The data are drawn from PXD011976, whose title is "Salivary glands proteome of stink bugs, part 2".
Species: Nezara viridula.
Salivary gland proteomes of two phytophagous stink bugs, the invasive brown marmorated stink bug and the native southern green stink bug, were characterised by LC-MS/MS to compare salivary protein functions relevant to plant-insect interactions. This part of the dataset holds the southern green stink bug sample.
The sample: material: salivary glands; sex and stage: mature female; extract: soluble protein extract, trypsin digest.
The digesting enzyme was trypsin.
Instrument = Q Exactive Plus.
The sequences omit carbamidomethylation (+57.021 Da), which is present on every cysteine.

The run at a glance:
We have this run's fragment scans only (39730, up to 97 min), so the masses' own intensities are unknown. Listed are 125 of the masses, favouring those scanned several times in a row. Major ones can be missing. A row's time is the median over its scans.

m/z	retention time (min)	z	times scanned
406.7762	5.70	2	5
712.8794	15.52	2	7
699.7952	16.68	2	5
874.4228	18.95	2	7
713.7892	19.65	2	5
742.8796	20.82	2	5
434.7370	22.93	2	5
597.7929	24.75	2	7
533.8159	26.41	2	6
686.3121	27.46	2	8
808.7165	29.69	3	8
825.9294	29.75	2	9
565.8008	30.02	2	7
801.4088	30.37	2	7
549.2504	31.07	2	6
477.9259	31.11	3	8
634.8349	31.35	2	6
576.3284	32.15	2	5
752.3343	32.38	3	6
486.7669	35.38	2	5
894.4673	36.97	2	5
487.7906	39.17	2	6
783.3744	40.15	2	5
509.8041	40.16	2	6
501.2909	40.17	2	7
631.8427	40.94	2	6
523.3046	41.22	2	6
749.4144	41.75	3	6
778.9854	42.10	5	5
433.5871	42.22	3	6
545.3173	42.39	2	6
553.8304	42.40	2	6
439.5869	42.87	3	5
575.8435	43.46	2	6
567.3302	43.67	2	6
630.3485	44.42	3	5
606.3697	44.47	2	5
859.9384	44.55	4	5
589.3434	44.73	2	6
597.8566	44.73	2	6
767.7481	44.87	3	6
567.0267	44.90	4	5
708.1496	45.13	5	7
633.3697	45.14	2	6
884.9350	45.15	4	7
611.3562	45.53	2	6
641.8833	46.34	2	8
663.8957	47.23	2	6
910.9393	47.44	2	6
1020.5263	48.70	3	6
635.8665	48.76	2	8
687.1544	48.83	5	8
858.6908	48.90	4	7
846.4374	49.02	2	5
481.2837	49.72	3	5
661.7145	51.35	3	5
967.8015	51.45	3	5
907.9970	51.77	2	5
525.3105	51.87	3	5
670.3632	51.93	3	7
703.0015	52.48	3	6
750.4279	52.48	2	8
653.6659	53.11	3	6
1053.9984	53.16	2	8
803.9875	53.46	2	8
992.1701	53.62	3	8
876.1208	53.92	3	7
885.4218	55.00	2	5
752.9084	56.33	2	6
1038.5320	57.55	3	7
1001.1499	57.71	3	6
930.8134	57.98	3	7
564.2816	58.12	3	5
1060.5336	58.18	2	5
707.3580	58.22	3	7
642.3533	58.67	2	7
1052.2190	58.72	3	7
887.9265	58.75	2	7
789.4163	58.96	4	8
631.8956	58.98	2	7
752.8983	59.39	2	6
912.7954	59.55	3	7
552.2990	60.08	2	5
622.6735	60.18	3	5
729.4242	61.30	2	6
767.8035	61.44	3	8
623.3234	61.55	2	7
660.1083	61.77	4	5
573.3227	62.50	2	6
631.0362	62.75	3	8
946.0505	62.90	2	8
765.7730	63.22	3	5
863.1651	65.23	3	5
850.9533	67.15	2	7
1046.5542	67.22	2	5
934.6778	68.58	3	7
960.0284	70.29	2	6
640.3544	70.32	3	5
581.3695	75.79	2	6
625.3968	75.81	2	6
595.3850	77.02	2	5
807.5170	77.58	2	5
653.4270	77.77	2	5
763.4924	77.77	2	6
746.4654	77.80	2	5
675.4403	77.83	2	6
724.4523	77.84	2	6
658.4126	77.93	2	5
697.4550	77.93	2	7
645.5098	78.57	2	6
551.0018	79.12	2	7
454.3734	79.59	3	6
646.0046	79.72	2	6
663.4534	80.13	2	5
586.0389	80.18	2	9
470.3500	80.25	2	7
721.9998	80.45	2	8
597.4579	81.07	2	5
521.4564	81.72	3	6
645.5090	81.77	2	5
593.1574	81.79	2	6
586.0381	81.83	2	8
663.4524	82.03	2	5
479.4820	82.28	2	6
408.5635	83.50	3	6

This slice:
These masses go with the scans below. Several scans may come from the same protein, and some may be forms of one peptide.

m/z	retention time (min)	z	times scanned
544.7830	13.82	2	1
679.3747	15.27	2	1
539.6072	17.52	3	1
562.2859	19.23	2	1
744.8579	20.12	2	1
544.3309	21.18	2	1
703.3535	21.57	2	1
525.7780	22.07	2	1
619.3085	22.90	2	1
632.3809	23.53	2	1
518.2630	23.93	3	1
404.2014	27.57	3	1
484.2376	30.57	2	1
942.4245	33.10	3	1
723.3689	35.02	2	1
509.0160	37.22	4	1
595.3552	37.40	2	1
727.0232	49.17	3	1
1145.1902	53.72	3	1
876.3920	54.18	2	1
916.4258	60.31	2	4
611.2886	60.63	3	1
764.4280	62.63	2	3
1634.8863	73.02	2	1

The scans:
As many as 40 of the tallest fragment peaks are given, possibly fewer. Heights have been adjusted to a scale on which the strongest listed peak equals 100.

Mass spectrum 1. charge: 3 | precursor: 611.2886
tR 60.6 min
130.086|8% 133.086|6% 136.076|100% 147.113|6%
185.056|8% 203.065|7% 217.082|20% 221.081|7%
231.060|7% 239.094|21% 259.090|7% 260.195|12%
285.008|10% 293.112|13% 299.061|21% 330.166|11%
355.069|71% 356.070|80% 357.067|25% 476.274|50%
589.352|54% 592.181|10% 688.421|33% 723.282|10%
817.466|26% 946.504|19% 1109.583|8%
Possible identities:
1. DDYSELYEEVLSEIK | almost certain
From: H/ACA ribonucleoprotein complex subunit 2 (NEZAVI_LOCUS12663, A0A9P0MTR8)
Fragment matches: 130.086 y1-NH3; 136.076 imm(Y); 147.113 y1; 203.065 a2; 217.082 internal SE; 231.060 b2; 259.090 internal EE; 260.195 y2; 293.112 internal YE; 330.166 internal SEL; 476.274 y4; 589.352 y5; 592.181 b5-H2O; 688.421 y6; 723.282 b6; 817.466 y7; 946.504 y8; 1109.583 y9

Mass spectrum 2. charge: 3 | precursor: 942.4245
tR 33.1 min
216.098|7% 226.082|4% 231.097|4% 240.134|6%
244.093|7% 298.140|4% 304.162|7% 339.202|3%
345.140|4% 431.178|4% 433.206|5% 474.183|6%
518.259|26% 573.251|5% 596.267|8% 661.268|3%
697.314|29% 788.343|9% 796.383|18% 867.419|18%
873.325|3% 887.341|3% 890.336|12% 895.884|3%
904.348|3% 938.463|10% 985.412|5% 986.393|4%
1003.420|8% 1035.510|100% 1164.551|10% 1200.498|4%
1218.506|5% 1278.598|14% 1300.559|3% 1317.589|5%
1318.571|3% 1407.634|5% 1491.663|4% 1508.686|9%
Possible identities:
1. VSEDTENDISQVTENEPAAVTYEER | almost certain
From: H/ACA ribonucleoprotein complex subunit 2 (NEZAVI_LOCUS12663, A0A9P0MTR8)
Fragment matches: 216.098 internal SQ; 226.082 internal EN-H2O; 231.097 internal TE; 240.134 internal PAA; 244.093 internal EN; 298.140 b3-H2O; 304.162 y2; 339.202 internal PAAV; 345.140 internal TEN; 431.178 b4; 433.206 y3; 474.183 internal TENE; 518.259 y9++; 596.267 y4; 661.268 b6; 697.314 y5; 796.383 y6; 867.419 y7; 890.336 b8; 938.463 y8; 985.412 b9-H2O; 986.393 b9-NH3; 1003.420 b9; 1035.510 y9; 1164.551 y10; 1200.498 b11-H2O; 1218.506 b11; 1278.598 y11; 1300.559 b12-NH3; 1317.589 b12; 1407.634 y12; 1491.663 y13-NH3; 1508.686 y13

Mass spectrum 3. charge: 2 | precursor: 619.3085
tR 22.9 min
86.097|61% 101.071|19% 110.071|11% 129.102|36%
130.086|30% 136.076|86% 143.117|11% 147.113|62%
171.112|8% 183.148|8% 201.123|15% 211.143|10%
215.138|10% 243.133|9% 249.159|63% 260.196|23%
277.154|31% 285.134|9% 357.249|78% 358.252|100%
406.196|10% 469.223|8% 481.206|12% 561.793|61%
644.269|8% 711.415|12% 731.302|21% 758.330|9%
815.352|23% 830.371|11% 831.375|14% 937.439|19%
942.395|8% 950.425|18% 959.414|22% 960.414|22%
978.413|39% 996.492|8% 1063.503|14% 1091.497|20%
Possible identities:
1. DIRDEEGYLK | almost certain
From: Band 7 domain-containing protein (NEZAVI_LOCUS2839, A0A9P0E8H8)
Fragment matches: 86.097 imm(L/I); 129.102 y1-H2O; 130.086 y1-NH3; 136.076 imm(Y); 147.113 y1; 201.123 a2; 249.159 internal YL-CO; 260.196 y2; 277.154 internal YL; 561.793 y9++; 758.330 b6; 815.352 b7; 950.425 a8; 978.413 b8; 1063.503 a9; 1091.497 b9

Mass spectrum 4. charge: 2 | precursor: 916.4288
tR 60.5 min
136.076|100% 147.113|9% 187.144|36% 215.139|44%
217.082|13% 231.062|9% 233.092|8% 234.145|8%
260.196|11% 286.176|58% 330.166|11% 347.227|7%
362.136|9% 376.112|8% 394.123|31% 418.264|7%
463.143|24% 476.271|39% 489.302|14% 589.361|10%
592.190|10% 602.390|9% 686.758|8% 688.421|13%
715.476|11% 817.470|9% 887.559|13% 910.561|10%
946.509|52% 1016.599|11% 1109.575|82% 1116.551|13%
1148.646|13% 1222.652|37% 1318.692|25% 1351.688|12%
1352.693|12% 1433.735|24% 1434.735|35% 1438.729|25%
Same neutral mass as scan 1, in a different charge state and at about the same time. Shared peaks include that scan's y1, y2, y4, y5, y6, y7, y8 and y9.
Possible identities:
1. DDYSELYEEVLSEIK | almost certain
From: H/ACA ribonucleoprotein complex subunit 2 (NEZAVI_LOCUS12663, A0A9P0MTR8)
Fragment matches: 136.076 imm(Y); 147.113 y1; 217.082 internal SE; 231.062 b2; 260.196 y2; 330.166 internal SEL; 376.112 b3-H2O; 394.123 b3; 463.143 b4-H2O; 476.271 y4; 589.361 y5; 592.190 b5-H2O; 688.421 y6; 817.470 y7; 946.509 y8; 1109.575 y9; 1222.652 y10; 1351.688 y11; 1352.693 y11 13C; 1438.729 y12
Likely also present: TLALDGNMETALLAALSK, charge 2, m/z 916.50; its peaks: 215.139 b2; 234.145 y2; 286.176 b3; 347.227 y3; 418.264 y4; 489.302 y5; 602.390 y6; 887.559 y9; 1016.599 y10; 1433.735 y14

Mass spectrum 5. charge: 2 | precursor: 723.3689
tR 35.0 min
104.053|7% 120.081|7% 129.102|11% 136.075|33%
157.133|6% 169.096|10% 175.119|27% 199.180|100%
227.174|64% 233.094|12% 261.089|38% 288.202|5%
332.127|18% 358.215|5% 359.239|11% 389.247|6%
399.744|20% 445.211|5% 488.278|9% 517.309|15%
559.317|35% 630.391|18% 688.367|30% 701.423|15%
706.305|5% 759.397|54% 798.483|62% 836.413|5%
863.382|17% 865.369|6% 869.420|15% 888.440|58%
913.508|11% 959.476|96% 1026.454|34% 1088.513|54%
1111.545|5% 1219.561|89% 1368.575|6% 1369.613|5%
Possible identities:
1. LIMEAEAEAEAIR | almost certain
From: Band 7 domain-containing protein (NEZAVI_LOCUS2839, A0A9P0E8H8)
Fragment matches: 104.053 imm(M); 175.119 y1; 199.180 a2; 227.174 b2; 233.094 internal ME-CO; 261.089 internal ME; 288.202 y2; 332.127 internal MEA; 358.215 b3; 359.239 y3; 445.211 internal IMEA; 488.278 y4; 559.317 y5; 688.367 y6; 759.397 y7; 888.440 y8; 959.476 y9; 1088.513 y10; 1219.561 y11

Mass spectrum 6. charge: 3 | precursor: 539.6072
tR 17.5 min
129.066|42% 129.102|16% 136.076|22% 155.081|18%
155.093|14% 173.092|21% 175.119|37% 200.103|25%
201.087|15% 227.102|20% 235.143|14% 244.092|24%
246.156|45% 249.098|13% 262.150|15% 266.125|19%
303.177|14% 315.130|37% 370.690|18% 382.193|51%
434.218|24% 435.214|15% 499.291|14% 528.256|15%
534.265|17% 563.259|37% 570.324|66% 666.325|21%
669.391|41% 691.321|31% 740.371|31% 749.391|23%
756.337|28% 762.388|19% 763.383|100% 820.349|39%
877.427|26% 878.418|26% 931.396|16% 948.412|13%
Possible identities:
1. KQEIAVQEQEMQR | almost certain
From: Band 7 domain-containing protein (NEZAVI_LOCUS2839, A0A9P0E8H8)
Fragment matches: 175.119 y1; 303.177 y2; 434.218 y3; 499.291 b4; 563.259 y4; 570.324 b5; 669.391 b6; 691.321 y5; 931.396 y7-NH3; 948.412 y7

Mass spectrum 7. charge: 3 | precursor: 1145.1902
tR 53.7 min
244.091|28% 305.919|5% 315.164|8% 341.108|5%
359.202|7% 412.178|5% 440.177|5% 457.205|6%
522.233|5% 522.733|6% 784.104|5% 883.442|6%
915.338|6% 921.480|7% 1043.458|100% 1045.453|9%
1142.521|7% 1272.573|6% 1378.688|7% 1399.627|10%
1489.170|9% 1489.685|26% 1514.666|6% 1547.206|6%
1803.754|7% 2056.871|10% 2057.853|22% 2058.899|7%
Possible identities:
1. AGDVNPIDIMTHLPGVCEDQEVPYCYTPSR | highly likely
From: H/ACA ribonucleoprotein complex subunit 2 (NEZAVI_LOCUS12663, A0A9P0MTR8)
Fragment matches: 244.091 b3; 359.202 y3; 440.177 b5-NH3; 457.205 b5; 522.233 y8++; 522.733 y8++ 13C; 1043.458 y8; 1142.521 y9; 1399.627 y11; 1489.170 y25++; 1514.666 y12; 1803.754 y14; 2056.871 y17

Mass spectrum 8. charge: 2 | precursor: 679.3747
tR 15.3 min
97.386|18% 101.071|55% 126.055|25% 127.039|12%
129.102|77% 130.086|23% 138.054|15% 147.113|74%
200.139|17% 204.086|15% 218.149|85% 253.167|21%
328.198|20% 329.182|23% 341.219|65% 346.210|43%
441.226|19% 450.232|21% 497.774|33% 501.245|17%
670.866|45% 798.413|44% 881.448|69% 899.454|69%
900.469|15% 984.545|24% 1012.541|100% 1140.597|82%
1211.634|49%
Possible identities:
1. LRGEAEAATIQAK | highly likely
From: Band 7 domain-containing protein (NEZAVI_LOCUS2839, A0A9P0E8H8)
Fragment matches: 101.071 imm(Q); 129.102 y1-H2O; 130.086 y1-NH3; 147.113 y1; 200.139 y2-H2O; 218.149 y2; 253.167 b2-NH3; 328.198 y3-H2O; 329.182 y3-NH3; 346.210 y3; 441.226 b9-H2O++; 450.232 b9++; 670.866 p-NH3++; 798.413 b8; 881.448 b9-H2O; 899.454 b9; 984.545 a10; 1012.541 b10; 1140.597 b11; 1211.634 b12

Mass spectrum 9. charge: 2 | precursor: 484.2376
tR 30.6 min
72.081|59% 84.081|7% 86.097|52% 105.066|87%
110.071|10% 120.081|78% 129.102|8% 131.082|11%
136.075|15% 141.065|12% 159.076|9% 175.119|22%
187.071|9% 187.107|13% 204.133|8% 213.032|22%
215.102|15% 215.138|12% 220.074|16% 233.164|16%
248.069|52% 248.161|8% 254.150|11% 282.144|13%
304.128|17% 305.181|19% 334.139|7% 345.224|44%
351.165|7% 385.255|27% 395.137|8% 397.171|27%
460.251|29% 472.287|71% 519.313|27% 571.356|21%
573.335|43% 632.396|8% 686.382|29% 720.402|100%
Possible identities:
1. SCFIDGLR | almost certain
From: H/ACA ribonucleoprotein complex subunit 2 (NEZAVI_LOCUS12663, A0A9P0MTR8)
Fragment matches: 86.097 imm(L/I); 120.081 imm(F); 175.119 y1; 220.074 a2; 248.069 b2; 345.224 y3; 395.137 b3; 460.251 y4; 573.335 y5; 720.402 y6
Likely also present: ADFITITGK, charge 2, m/z 483.27; its peaks: 187.071 b2; 204.133 y2; 305.181 y3; 334.139 b3; 519.313 y5; 632.396 y6

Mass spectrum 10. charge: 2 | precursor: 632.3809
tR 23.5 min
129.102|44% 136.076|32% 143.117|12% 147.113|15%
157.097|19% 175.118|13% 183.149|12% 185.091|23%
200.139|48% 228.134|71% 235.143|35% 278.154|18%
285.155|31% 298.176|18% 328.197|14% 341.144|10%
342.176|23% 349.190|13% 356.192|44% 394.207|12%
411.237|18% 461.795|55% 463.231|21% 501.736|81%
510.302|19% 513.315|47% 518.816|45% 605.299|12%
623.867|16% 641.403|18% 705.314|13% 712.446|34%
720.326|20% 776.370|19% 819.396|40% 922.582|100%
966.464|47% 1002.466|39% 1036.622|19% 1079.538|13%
Possible identities:
1. NLNPIAKPLAGR | almost certain
From: H/ACA ribonucleoprotein complex subunit 2 (NEZAVI_LOCUS12663, A0A9P0MTR8)
Fragment matches: 175.118 y1; 200.139 a2; 228.134 b2; 342.176 b3; 461.795 y9++; 510.302 y10-NH3++; 513.315 y5; 518.816 y10++; 623.867 p-NH3++; 641.403 y6; 712.446 y7; 922.582 y9; 1036.622 y10

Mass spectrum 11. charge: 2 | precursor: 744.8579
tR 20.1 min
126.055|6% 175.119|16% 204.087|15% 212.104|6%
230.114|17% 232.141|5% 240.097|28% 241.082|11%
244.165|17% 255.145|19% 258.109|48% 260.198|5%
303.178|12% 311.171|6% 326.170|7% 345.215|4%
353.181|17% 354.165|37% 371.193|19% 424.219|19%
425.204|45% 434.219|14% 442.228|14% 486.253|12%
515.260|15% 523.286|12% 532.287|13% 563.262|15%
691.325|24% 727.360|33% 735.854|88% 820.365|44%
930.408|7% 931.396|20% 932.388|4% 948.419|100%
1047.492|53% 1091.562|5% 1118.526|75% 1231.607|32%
Compared with scan 6, this peptide measures about 128.10 Da lighter. Shared peaks include that scan's y1, y2, y3, y4, y5 and y7. Moved by the same mass: scan 6's b4 to 371.193 (b3 here), b5 to 442.228 (b4 here).
Possible identities:
1. QEIAVQEQEMQR | almost certain
From: Band 7 domain-containing protein (NEZAVI_LOCUS2839, A0A9P0E8H8)
Fragment matches: 175.119 y1; 230.114 a2; 240.097 b2-H2O; 241.082 b2-NH3; 258.109 b2; 303.178 y2; 353.181 b3-H2O; 354.165 b3-NH3; 371.193 b3; 424.219 b4-H2O; 425.204 b4-NH3; 434.219 y3; 442.228 b4; 523.286 b5-H2O; 563.262 y4; 691.325 y5; 735.854 p-H2O++; 820.365 y6; 930.408 y7-H2O; 931.396 y7-NH3; 948.419 y7; 1047.492 y8; 1118.526 y9; 1231.607 y10

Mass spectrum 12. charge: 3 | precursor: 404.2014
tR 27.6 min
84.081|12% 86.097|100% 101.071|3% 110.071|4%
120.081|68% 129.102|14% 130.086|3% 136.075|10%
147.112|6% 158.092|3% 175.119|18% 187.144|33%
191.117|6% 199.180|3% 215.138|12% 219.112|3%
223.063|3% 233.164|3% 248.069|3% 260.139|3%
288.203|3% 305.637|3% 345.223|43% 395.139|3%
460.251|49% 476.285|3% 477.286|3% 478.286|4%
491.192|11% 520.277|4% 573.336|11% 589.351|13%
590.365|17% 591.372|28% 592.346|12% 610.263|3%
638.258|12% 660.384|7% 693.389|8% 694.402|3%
Against scan 9, this peptide measures about 243.12 Da heavier. Shared peaks include scan 9's y1, y3, y4 and y5. Moved by the same mass: that scan's b2 to 491.192 (b4 here), b3 to 638.258 (b5 here).
Possible identities:
1. DKSCFIDGLR | almost certain
From: H/ACA ribonucleoprotein complex subunit 2 (NEZAVI_LOCUS12663, A0A9P0MTR8)
Fragment matches: 84.081 imm(K-NH3); 86.097 imm(L/I); 120.081 imm(F); 158.092 y1-NH3; 175.119 y1; 248.069 internal SC; 288.203 y2; 345.223 y3; 395.139 internal SCF; 460.251 y4; 491.192 b4; 573.336 y5; 610.263 a5; 638.258 b5

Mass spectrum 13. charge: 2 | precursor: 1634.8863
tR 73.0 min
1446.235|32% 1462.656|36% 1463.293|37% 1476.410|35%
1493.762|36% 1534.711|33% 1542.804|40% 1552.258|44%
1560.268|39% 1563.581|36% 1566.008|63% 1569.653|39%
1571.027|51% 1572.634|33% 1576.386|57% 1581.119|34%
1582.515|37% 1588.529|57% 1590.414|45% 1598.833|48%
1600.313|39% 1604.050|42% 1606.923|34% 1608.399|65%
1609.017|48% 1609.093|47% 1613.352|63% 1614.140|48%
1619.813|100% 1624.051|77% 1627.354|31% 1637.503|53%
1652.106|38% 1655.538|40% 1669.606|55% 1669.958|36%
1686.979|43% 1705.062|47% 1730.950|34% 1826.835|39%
Possible identities: no confident match

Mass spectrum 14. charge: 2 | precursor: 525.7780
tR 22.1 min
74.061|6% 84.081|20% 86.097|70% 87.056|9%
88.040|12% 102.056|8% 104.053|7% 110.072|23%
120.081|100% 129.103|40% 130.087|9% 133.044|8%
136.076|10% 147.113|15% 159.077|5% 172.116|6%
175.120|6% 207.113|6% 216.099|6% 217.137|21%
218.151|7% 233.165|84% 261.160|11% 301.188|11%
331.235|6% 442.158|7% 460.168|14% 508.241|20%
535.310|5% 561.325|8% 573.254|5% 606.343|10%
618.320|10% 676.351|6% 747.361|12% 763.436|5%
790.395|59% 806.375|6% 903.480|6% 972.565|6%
Possible identities:
1. FINDTEIAK | almost certain
From: Band 7 domain-containing protein (NEZAVI_LOCUS2839, A0A9P0E8H8)
Fragment matches: 74.061 imm(T); 84.081 imm(K-NH3); 86.097 imm(L/I); 87.056 imm(N); 88.040 imm(D); 102.056 imm(E); 120.081 imm(F); 129.103 y1-H2O; 130.087 y1-NH3; 147.113 y1; 218.151 y2; 233.165 a2; 261.160 b2; 331.235 y3; 460.168 internal NDTE; 561.325 y5; 676.351 y6; 790.395 y7; 903.480 y8

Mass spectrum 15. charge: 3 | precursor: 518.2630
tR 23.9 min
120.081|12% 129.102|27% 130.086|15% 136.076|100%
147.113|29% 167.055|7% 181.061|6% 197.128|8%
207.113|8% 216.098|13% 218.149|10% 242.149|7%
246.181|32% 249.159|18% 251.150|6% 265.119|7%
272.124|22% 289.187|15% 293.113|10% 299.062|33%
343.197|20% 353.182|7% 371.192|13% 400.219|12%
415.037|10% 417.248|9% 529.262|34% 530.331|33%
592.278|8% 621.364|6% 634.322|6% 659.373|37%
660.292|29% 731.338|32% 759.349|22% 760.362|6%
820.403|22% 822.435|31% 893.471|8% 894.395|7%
Possible identities:
1. KAEAEMAYELQAAK | almost certain
From: Band 7 domain-containing protein (NEZAVI_LOCUS2839, A0A9P0E8H8)
Fragment matches: 129.102 y1-H2O; 130.086 y1-NH3; 136.076 imm(Y); 147.113 y1; 218.149 y2; 242.149 internal LQ; 265.119 internal YE-CO; 272.124 internal AEA; 289.187 y3; 293.113 internal YE; 353.182 internal ELQ-H2O; 371.192 internal ELQ; 400.219 b4; 417.248 y4; 529.262 b5; 530.331 y5; 659.373 y6; 731.338 b7; 822.435 y7; 893.471 y8; 894.395 b8

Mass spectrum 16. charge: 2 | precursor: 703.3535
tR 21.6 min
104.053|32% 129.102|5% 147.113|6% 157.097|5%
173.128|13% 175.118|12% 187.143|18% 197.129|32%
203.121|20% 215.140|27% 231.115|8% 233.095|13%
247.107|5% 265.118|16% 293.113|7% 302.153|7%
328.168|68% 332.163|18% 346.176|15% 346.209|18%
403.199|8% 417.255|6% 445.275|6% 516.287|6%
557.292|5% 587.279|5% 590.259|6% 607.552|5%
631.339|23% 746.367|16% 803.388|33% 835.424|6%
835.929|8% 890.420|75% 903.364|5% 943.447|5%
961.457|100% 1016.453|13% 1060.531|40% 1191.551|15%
Possible identities:
1. ITMVASGN[Deamidated]GEVGAAK | almost certain
From: Band 7 domain-containing protein (NEZAVI_LOCUS2839, A0A9P0E8H8)
Fragment matches: 104.053 imm(M); 129.102 y1-H2O; 147.113 y1; 157.097 internal VG; 187.143 a2; 197.129 b2-H2O; 203.121 internal MV-CO; 215.140 b2; 231.115 internal MV; 233.095 internal TM; 302.153 internal MVA; 328.168 b3-H2O; 332.163 internal TMV; 346.176 b3; 346.209 y4; 403.199 internal TMVA; 445.275 y5; 516.287 b5; 557.292 y6-NH3; 587.279 y13-H2O++; 631.339 y7; 746.367 y8; 803.388 y9; 890.420 y10; 943.447 y11-H2O; 961.457 y11; 1060.531 y12; 1191.551 y13

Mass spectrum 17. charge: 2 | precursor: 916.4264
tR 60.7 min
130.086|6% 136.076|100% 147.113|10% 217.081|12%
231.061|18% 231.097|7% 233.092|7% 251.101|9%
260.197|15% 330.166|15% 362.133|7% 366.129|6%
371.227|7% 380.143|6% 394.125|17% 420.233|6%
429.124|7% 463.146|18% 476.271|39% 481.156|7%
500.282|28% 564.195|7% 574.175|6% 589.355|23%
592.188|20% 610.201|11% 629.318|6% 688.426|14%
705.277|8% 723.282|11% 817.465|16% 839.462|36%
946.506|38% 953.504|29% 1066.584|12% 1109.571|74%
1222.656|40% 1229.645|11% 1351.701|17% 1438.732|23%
The same precursor as scan 4 and at about the same time. The peaks in common include that scan's y5, y6, y7, y8, y9, y10, y11 and y12.
Possible identities:
1. DDYSELYEEVLSEIK | almost certain
From: H/ACA ribonucleoprotein complex subunit 2 (NEZAVI_LOCUS12663, A0A9P0MTR8)
Fragment matches: 130.086 y1-NH3; 136.076 imm(Y); 147.113 y1; 217.081 internal SE; 231.061 b2; 233.092 internal YS-H2O; 251.101 internal YS; 260.197 y2; 330.166 internal SEL; 362.133 internal YSE-H2O; 366.129 a3; 371.227 y3-H2O; 380.143 internal YSE; 394.125 b3; 463.146 b4-H2O; 476.271 y4; 481.156 b4; 589.355 y5; 592.188 b5-H2O; 610.201 b5; 688.426 y6; 705.277 b6-H2O; 723.282 b6; 817.465 y7; 946.506 y8; 1109.571 y9; 1222.656 y10; 1351.701 y11; 1438.732 y12

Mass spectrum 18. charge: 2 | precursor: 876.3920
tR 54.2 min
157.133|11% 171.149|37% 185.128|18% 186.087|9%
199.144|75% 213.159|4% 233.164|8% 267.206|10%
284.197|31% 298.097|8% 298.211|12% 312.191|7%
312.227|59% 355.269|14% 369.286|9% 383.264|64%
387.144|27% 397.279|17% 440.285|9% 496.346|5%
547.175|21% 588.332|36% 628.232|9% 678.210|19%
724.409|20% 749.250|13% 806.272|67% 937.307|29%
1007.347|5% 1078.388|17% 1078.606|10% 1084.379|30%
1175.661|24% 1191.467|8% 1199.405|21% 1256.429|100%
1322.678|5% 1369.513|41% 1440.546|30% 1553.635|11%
Possible identities: no reliable match

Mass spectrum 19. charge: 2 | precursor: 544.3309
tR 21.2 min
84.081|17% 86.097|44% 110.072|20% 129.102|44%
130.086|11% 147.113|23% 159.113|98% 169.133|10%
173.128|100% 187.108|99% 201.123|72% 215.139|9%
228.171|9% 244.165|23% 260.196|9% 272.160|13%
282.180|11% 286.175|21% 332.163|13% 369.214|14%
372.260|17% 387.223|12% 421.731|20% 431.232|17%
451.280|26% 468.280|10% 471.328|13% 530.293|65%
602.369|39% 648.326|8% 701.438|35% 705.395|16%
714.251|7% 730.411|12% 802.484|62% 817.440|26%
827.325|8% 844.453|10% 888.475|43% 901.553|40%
Possible identities:
1. SVVTVMVKPK | almost certain
From: H/ACA ribonucleoprotein complex subunit 2 (NEZAVI_LOCUS12663, A0A9P0MTR8)
Fragment matches: 84.081 imm(K-NH3); 129.102 y1-H2O; 130.086 y1-NH3; 147.113 y1; 159.113 a2; 173.128 internal VT-CO; 187.108 b2; 201.123 internal VT; 228.171 internal VK; 244.165 y2; 286.175 b3; 332.163 internal TVM; 369.214 b4-H2O; 372.260 y3; 387.223 b4; 431.232 internal VTVM; 451.280 y8++; 468.280 b5-H2O; 471.328 y4; 602.369 y5; 701.438 y6; 802.484 y7; 901.553 y8

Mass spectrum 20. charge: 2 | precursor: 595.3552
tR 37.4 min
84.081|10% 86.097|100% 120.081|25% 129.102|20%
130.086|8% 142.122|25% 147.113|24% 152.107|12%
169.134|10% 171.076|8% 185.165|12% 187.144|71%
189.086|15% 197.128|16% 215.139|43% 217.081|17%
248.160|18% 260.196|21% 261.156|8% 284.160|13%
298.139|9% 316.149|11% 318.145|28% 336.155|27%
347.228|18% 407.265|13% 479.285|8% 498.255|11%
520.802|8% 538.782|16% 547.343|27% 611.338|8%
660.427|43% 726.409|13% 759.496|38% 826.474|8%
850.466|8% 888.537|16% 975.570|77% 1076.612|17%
Possible identities:
1. LTSEVLSIVTK | almost certain
From: Band 7 domain-containing protein (NEZAVI_LOCUS2839, A0A9P0E8H8)
Fragment matches: 84.081 imm(K-NH3); 86.097 imm(L/I); 129.102 y1-H2O; 130.086 y1-NH3; 147.113 y1; 171.076 internal TS-H2O; 187.144 a2; 189.086 internal TS; 197.128 b2-H2O; 215.139 b2; 217.081 internal SE; 248.160 y2; 284.160 b3-H2O; 298.139 internal SEV-H2O; 316.149 internal SEV; 347.228 y3; 479.285 y9-H2O++; 547.343 y5; 660.427 y6; 759.496 y7; 888.537 y8; 975.570 y9; 1076.612 y10

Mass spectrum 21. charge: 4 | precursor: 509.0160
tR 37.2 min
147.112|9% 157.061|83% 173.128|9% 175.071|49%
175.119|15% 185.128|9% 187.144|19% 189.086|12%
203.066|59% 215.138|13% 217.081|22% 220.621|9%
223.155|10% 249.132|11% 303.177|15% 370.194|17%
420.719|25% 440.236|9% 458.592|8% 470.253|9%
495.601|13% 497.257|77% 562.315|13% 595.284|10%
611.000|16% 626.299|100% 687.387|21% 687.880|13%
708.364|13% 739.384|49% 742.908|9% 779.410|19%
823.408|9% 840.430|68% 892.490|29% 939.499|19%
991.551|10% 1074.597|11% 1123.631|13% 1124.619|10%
Possible identities:
1. SDSEIQHIALVTLEGHQR | almost certain
From: Band 7 domain-containing protein (NEZAVI_LOCUS2839, A0A9P0E8H8)
Fragment matches: 175.071 a2; 175.119 y1; 185.128 internal IA; 187.144 internal TL-CO; 189.086 internal SE-CO; 203.066 b2; 215.138 internal TL; 217.081 internal SE; 220.621 y3++; 249.132 y4++; 303.177 y2; 370.194 y6++; 420.719 y7++; 440.236 y3; 458.592 y12+++; 470.253 y8++; 497.257 y4; 562.315 y10++; 611.000 y16+++; 626.299 y5; 687.387 y12++; 739.384 y6; 742.908 y13-NH3++; 823.408 y7-NH3; 840.430 y7; 939.499 y8

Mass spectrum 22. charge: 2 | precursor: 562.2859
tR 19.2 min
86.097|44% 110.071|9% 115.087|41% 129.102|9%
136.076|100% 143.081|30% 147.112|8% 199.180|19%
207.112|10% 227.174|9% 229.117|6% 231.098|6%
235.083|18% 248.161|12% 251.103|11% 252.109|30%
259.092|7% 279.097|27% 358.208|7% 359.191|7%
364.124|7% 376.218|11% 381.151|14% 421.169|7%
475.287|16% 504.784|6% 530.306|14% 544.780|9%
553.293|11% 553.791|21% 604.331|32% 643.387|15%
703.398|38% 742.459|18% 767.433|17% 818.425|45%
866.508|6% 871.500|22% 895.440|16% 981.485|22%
Possible identities:
1. AAYDVEVQTK | almost certain
From: Band 7 domain-containing protein (NEZAVI_LOCUS2839, A0A9P0E8H8)
Fragment matches: 115.087 a2; 129.102 y1-H2O; 136.076 imm(Y); 143.081 b2; 147.112 y1; 229.117 internal VE; 248.161 y2; 251.103 internal YD-CO; 279.097 internal YD; 358.208 y3-H2O; 359.191 y3-NH3; 376.218 y3; 421.169 b4; 475.287 y4; 604.331 y5; 703.398 y6; 818.425 y7; 981.485 y8

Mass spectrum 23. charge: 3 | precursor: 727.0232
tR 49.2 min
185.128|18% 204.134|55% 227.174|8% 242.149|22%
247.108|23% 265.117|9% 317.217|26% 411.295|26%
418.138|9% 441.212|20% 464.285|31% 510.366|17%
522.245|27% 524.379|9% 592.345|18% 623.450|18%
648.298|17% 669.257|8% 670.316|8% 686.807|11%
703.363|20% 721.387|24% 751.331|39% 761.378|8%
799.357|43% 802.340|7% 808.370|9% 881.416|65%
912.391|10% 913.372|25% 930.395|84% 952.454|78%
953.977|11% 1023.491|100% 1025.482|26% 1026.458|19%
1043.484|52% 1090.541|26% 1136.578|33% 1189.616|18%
Possible identities:
1. IQGQNEEMLLAACEQFLGK | almost certain
From: Band 7 domain-containing protein (NEZAVI_LOCUS2839, A0A9P0E8H8)
Fragment matches: 185.128 internal LA; 204.134 y2; 227.174 internal LL; 242.149 b2; 317.217 y3; 418.138 internal CEQ; 441.212 y7++; 464.285 y4; 592.345 y5; 670.316 b6; 721.387 y6; 799.357 b7; 881.416 y7; 912.391 b8-H2O; 913.372 b8-NH3; 930.395 b8; 952.454 y8; 1023.491 y9; 1026.458 b9-NH3; 1043.484 b9; 1136.578 y10

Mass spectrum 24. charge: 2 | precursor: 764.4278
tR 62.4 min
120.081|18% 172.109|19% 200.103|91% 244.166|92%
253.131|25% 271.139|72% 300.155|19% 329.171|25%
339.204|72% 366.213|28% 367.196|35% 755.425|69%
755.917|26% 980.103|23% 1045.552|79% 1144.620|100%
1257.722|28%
Possible identities:
1. QAAIVDMLLDTLPK | highly likely
From: Band 7 domain-containing protein (NEZAVI_LOCUS2839, A0A9P0E8H8)
Fragment matches: 172.109 a2; 200.103 b2; 244.166 y2; 253.131 b3-H2O; 271.139 b3; 366.213 b4-H2O; 367.196 b4-NH3; 755.425 p-H2O++; 755.917 p-NH3++; 1045.552 y9; 1144.620 y10; 1257.722 y11

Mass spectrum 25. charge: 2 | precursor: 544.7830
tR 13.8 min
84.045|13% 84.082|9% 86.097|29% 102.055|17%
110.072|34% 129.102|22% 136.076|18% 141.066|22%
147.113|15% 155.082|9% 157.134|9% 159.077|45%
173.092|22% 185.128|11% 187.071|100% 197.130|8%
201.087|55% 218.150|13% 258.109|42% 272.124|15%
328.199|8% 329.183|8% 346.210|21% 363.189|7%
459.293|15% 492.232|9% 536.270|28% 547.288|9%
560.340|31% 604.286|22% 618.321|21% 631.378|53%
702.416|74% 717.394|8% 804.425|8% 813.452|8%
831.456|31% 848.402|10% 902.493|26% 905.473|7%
Against scan 8, the neutral mass is about 269.18 Da lighter. Recurring here: that scan's y1, y2 and y3.
Possible identities:
1. GEAEAATIQAK | almost certain
From: Band 7 domain-containing protein (NEZAVI_LOCUS2839, A0A9P0E8H8)
Fragment matches: 84.045 imm(E-H2O); 84.082 imm(K-NH3); 86.097 imm(L/I); 102.055 imm(E); 129.102 y1-H2O; 147.113 y1; 155.082 internal AT-H2O; 159.077 a2; 173.092 internal AT; 187.071 b2; 201.087 internal EA; 218.150 y2; 258.109 b3; 272.124 internal AEA; 328.199 y3-H2O; 329.183 y3-NH3; 346.210 y3; 459.293 y4; 536.270 p-NH3++; 560.340 y5; 631.378 y6; 702.416 y7; 813.452 y8-H2O; 831.456 y8; 902.493 y9
Likely also present: LATSVAGNTAGK, charge 2, m/z 545.30; its peaks: 185.128 b2; 547.288 y6; 618.321 y7; 717.394 y8; 804.425 y9; 905.473 y10

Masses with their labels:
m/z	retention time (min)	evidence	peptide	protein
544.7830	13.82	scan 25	GEAEAATIQAK	Band 7 domain-containing protein (A0A9P0E8H8)
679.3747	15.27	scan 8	LRGEAEAATIQAK	Band 7 domain-containing protein (A0A9P0E8H8)
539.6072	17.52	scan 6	KQEIAVQEQEMQR	Band 7 domain-containing protein (A0A9P0E8H8)
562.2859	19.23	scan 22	AAYDVEVQTK	Band 7 domain-containing protein (A0A9P0E8H8)
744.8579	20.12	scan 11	QEIAVQEQEMQR	Band 7 domain-containing protein (A0A9P0E8H8)
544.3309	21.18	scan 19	SVVTVMVKPK	H/ACA ribonucleoprotein complex subunit 2 (A0A9P0MTR8)
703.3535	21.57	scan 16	ITMVASGN[Deamidated]GEVGAAK	Band 7 domain-containing protein (A0A9P0E8H8)
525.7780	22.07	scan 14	FINDTEIAK	Band 7 domain-containing protein (A0A9P0E8H8)
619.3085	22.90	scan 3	DIRDEEGYLK	Band 7 domain-containing protein (A0A9P0E8H8)
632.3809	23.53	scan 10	NLNPIAKPLAGR	H/ACA ribonucleoprotein complex subunit 2 (A0A9P0MTR8)
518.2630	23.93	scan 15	KAEAEMAYELQAAK	Band 7 domain-containing protein (A0A9P0E8H8)
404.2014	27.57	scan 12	DKSCFIDGLR	H/ACA ribonucleoprotein complex subunit 2 (A0A9P0MTR8)
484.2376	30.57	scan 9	SCFIDGLR	H/ACA ribonucleoprotein complex subunit 2 (A0A9P0MTR8)
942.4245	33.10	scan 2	VSEDTENDISQVTENEPAAVTYEER	H/ACA ribonucleoprotein complex subunit 2 (A0A9P0MTR8)
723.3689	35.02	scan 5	LIMEAEAEAEAIR	Band 7 domain-containing protein (A0A9P0E8H8)
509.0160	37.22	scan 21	SDSEIQHIALVTLEGHQR	Band 7 domain-containing protein (A0A9P0E8H8)
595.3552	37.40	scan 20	LTSEVLSIVTK	Band 7 domain-containing protein (A0A9P0E8H8)
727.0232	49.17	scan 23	IQGQNEEMLLAACEQFLGK	Band 7 domain-containing protein (A0A9P0E8H8)
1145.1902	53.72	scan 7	AGDVNPIDIMTHLPGVCEDQEVPYCYTPSR	H/ACA ribonucleoprotein complex subunit 2 (A0A9P0MTR8)
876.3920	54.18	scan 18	unknown	-
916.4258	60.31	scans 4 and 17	DDYSELYEEVLSEIK	H/ACA ribonucleoprotein complex subunit 2 (A0A9P0MTR8)
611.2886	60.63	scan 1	DDYSELYEEVLSEIK	H/ACA ribonucleoprotein complex subunit 2 (A0A9P0MTR8)
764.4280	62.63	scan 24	QAAIVDMLLDTLPK	Band 7 domain-containing protein (A0A9P0E8H8)
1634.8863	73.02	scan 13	unknown	-

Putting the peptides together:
- Scans 1, 2, 4, 7, 9, 10, 12, 17 and 19: 7 peptides of H/ACA ribonucleoprotein complex subunit 2 (NEZAVI_LOCUS12663, A0A9P0MTR8). These scans cover residues 7-31, 34-45, 61-70, 87-116 and 128-152 of its 158 residues.
- Scans 3, 5, 6, 8, 11, 14, 15, 16, 20, 21, 22, 23, 24 and 25: 14 peptides of Band 7 domain-containing protein (NEZAVI_LOCUS2839, A0A9P0E8H8). These scans cover residues 76-112, 156-165, 206-214, 224-247, 265-277, 308-333, 353-366 and 381-406 of its 431 residues.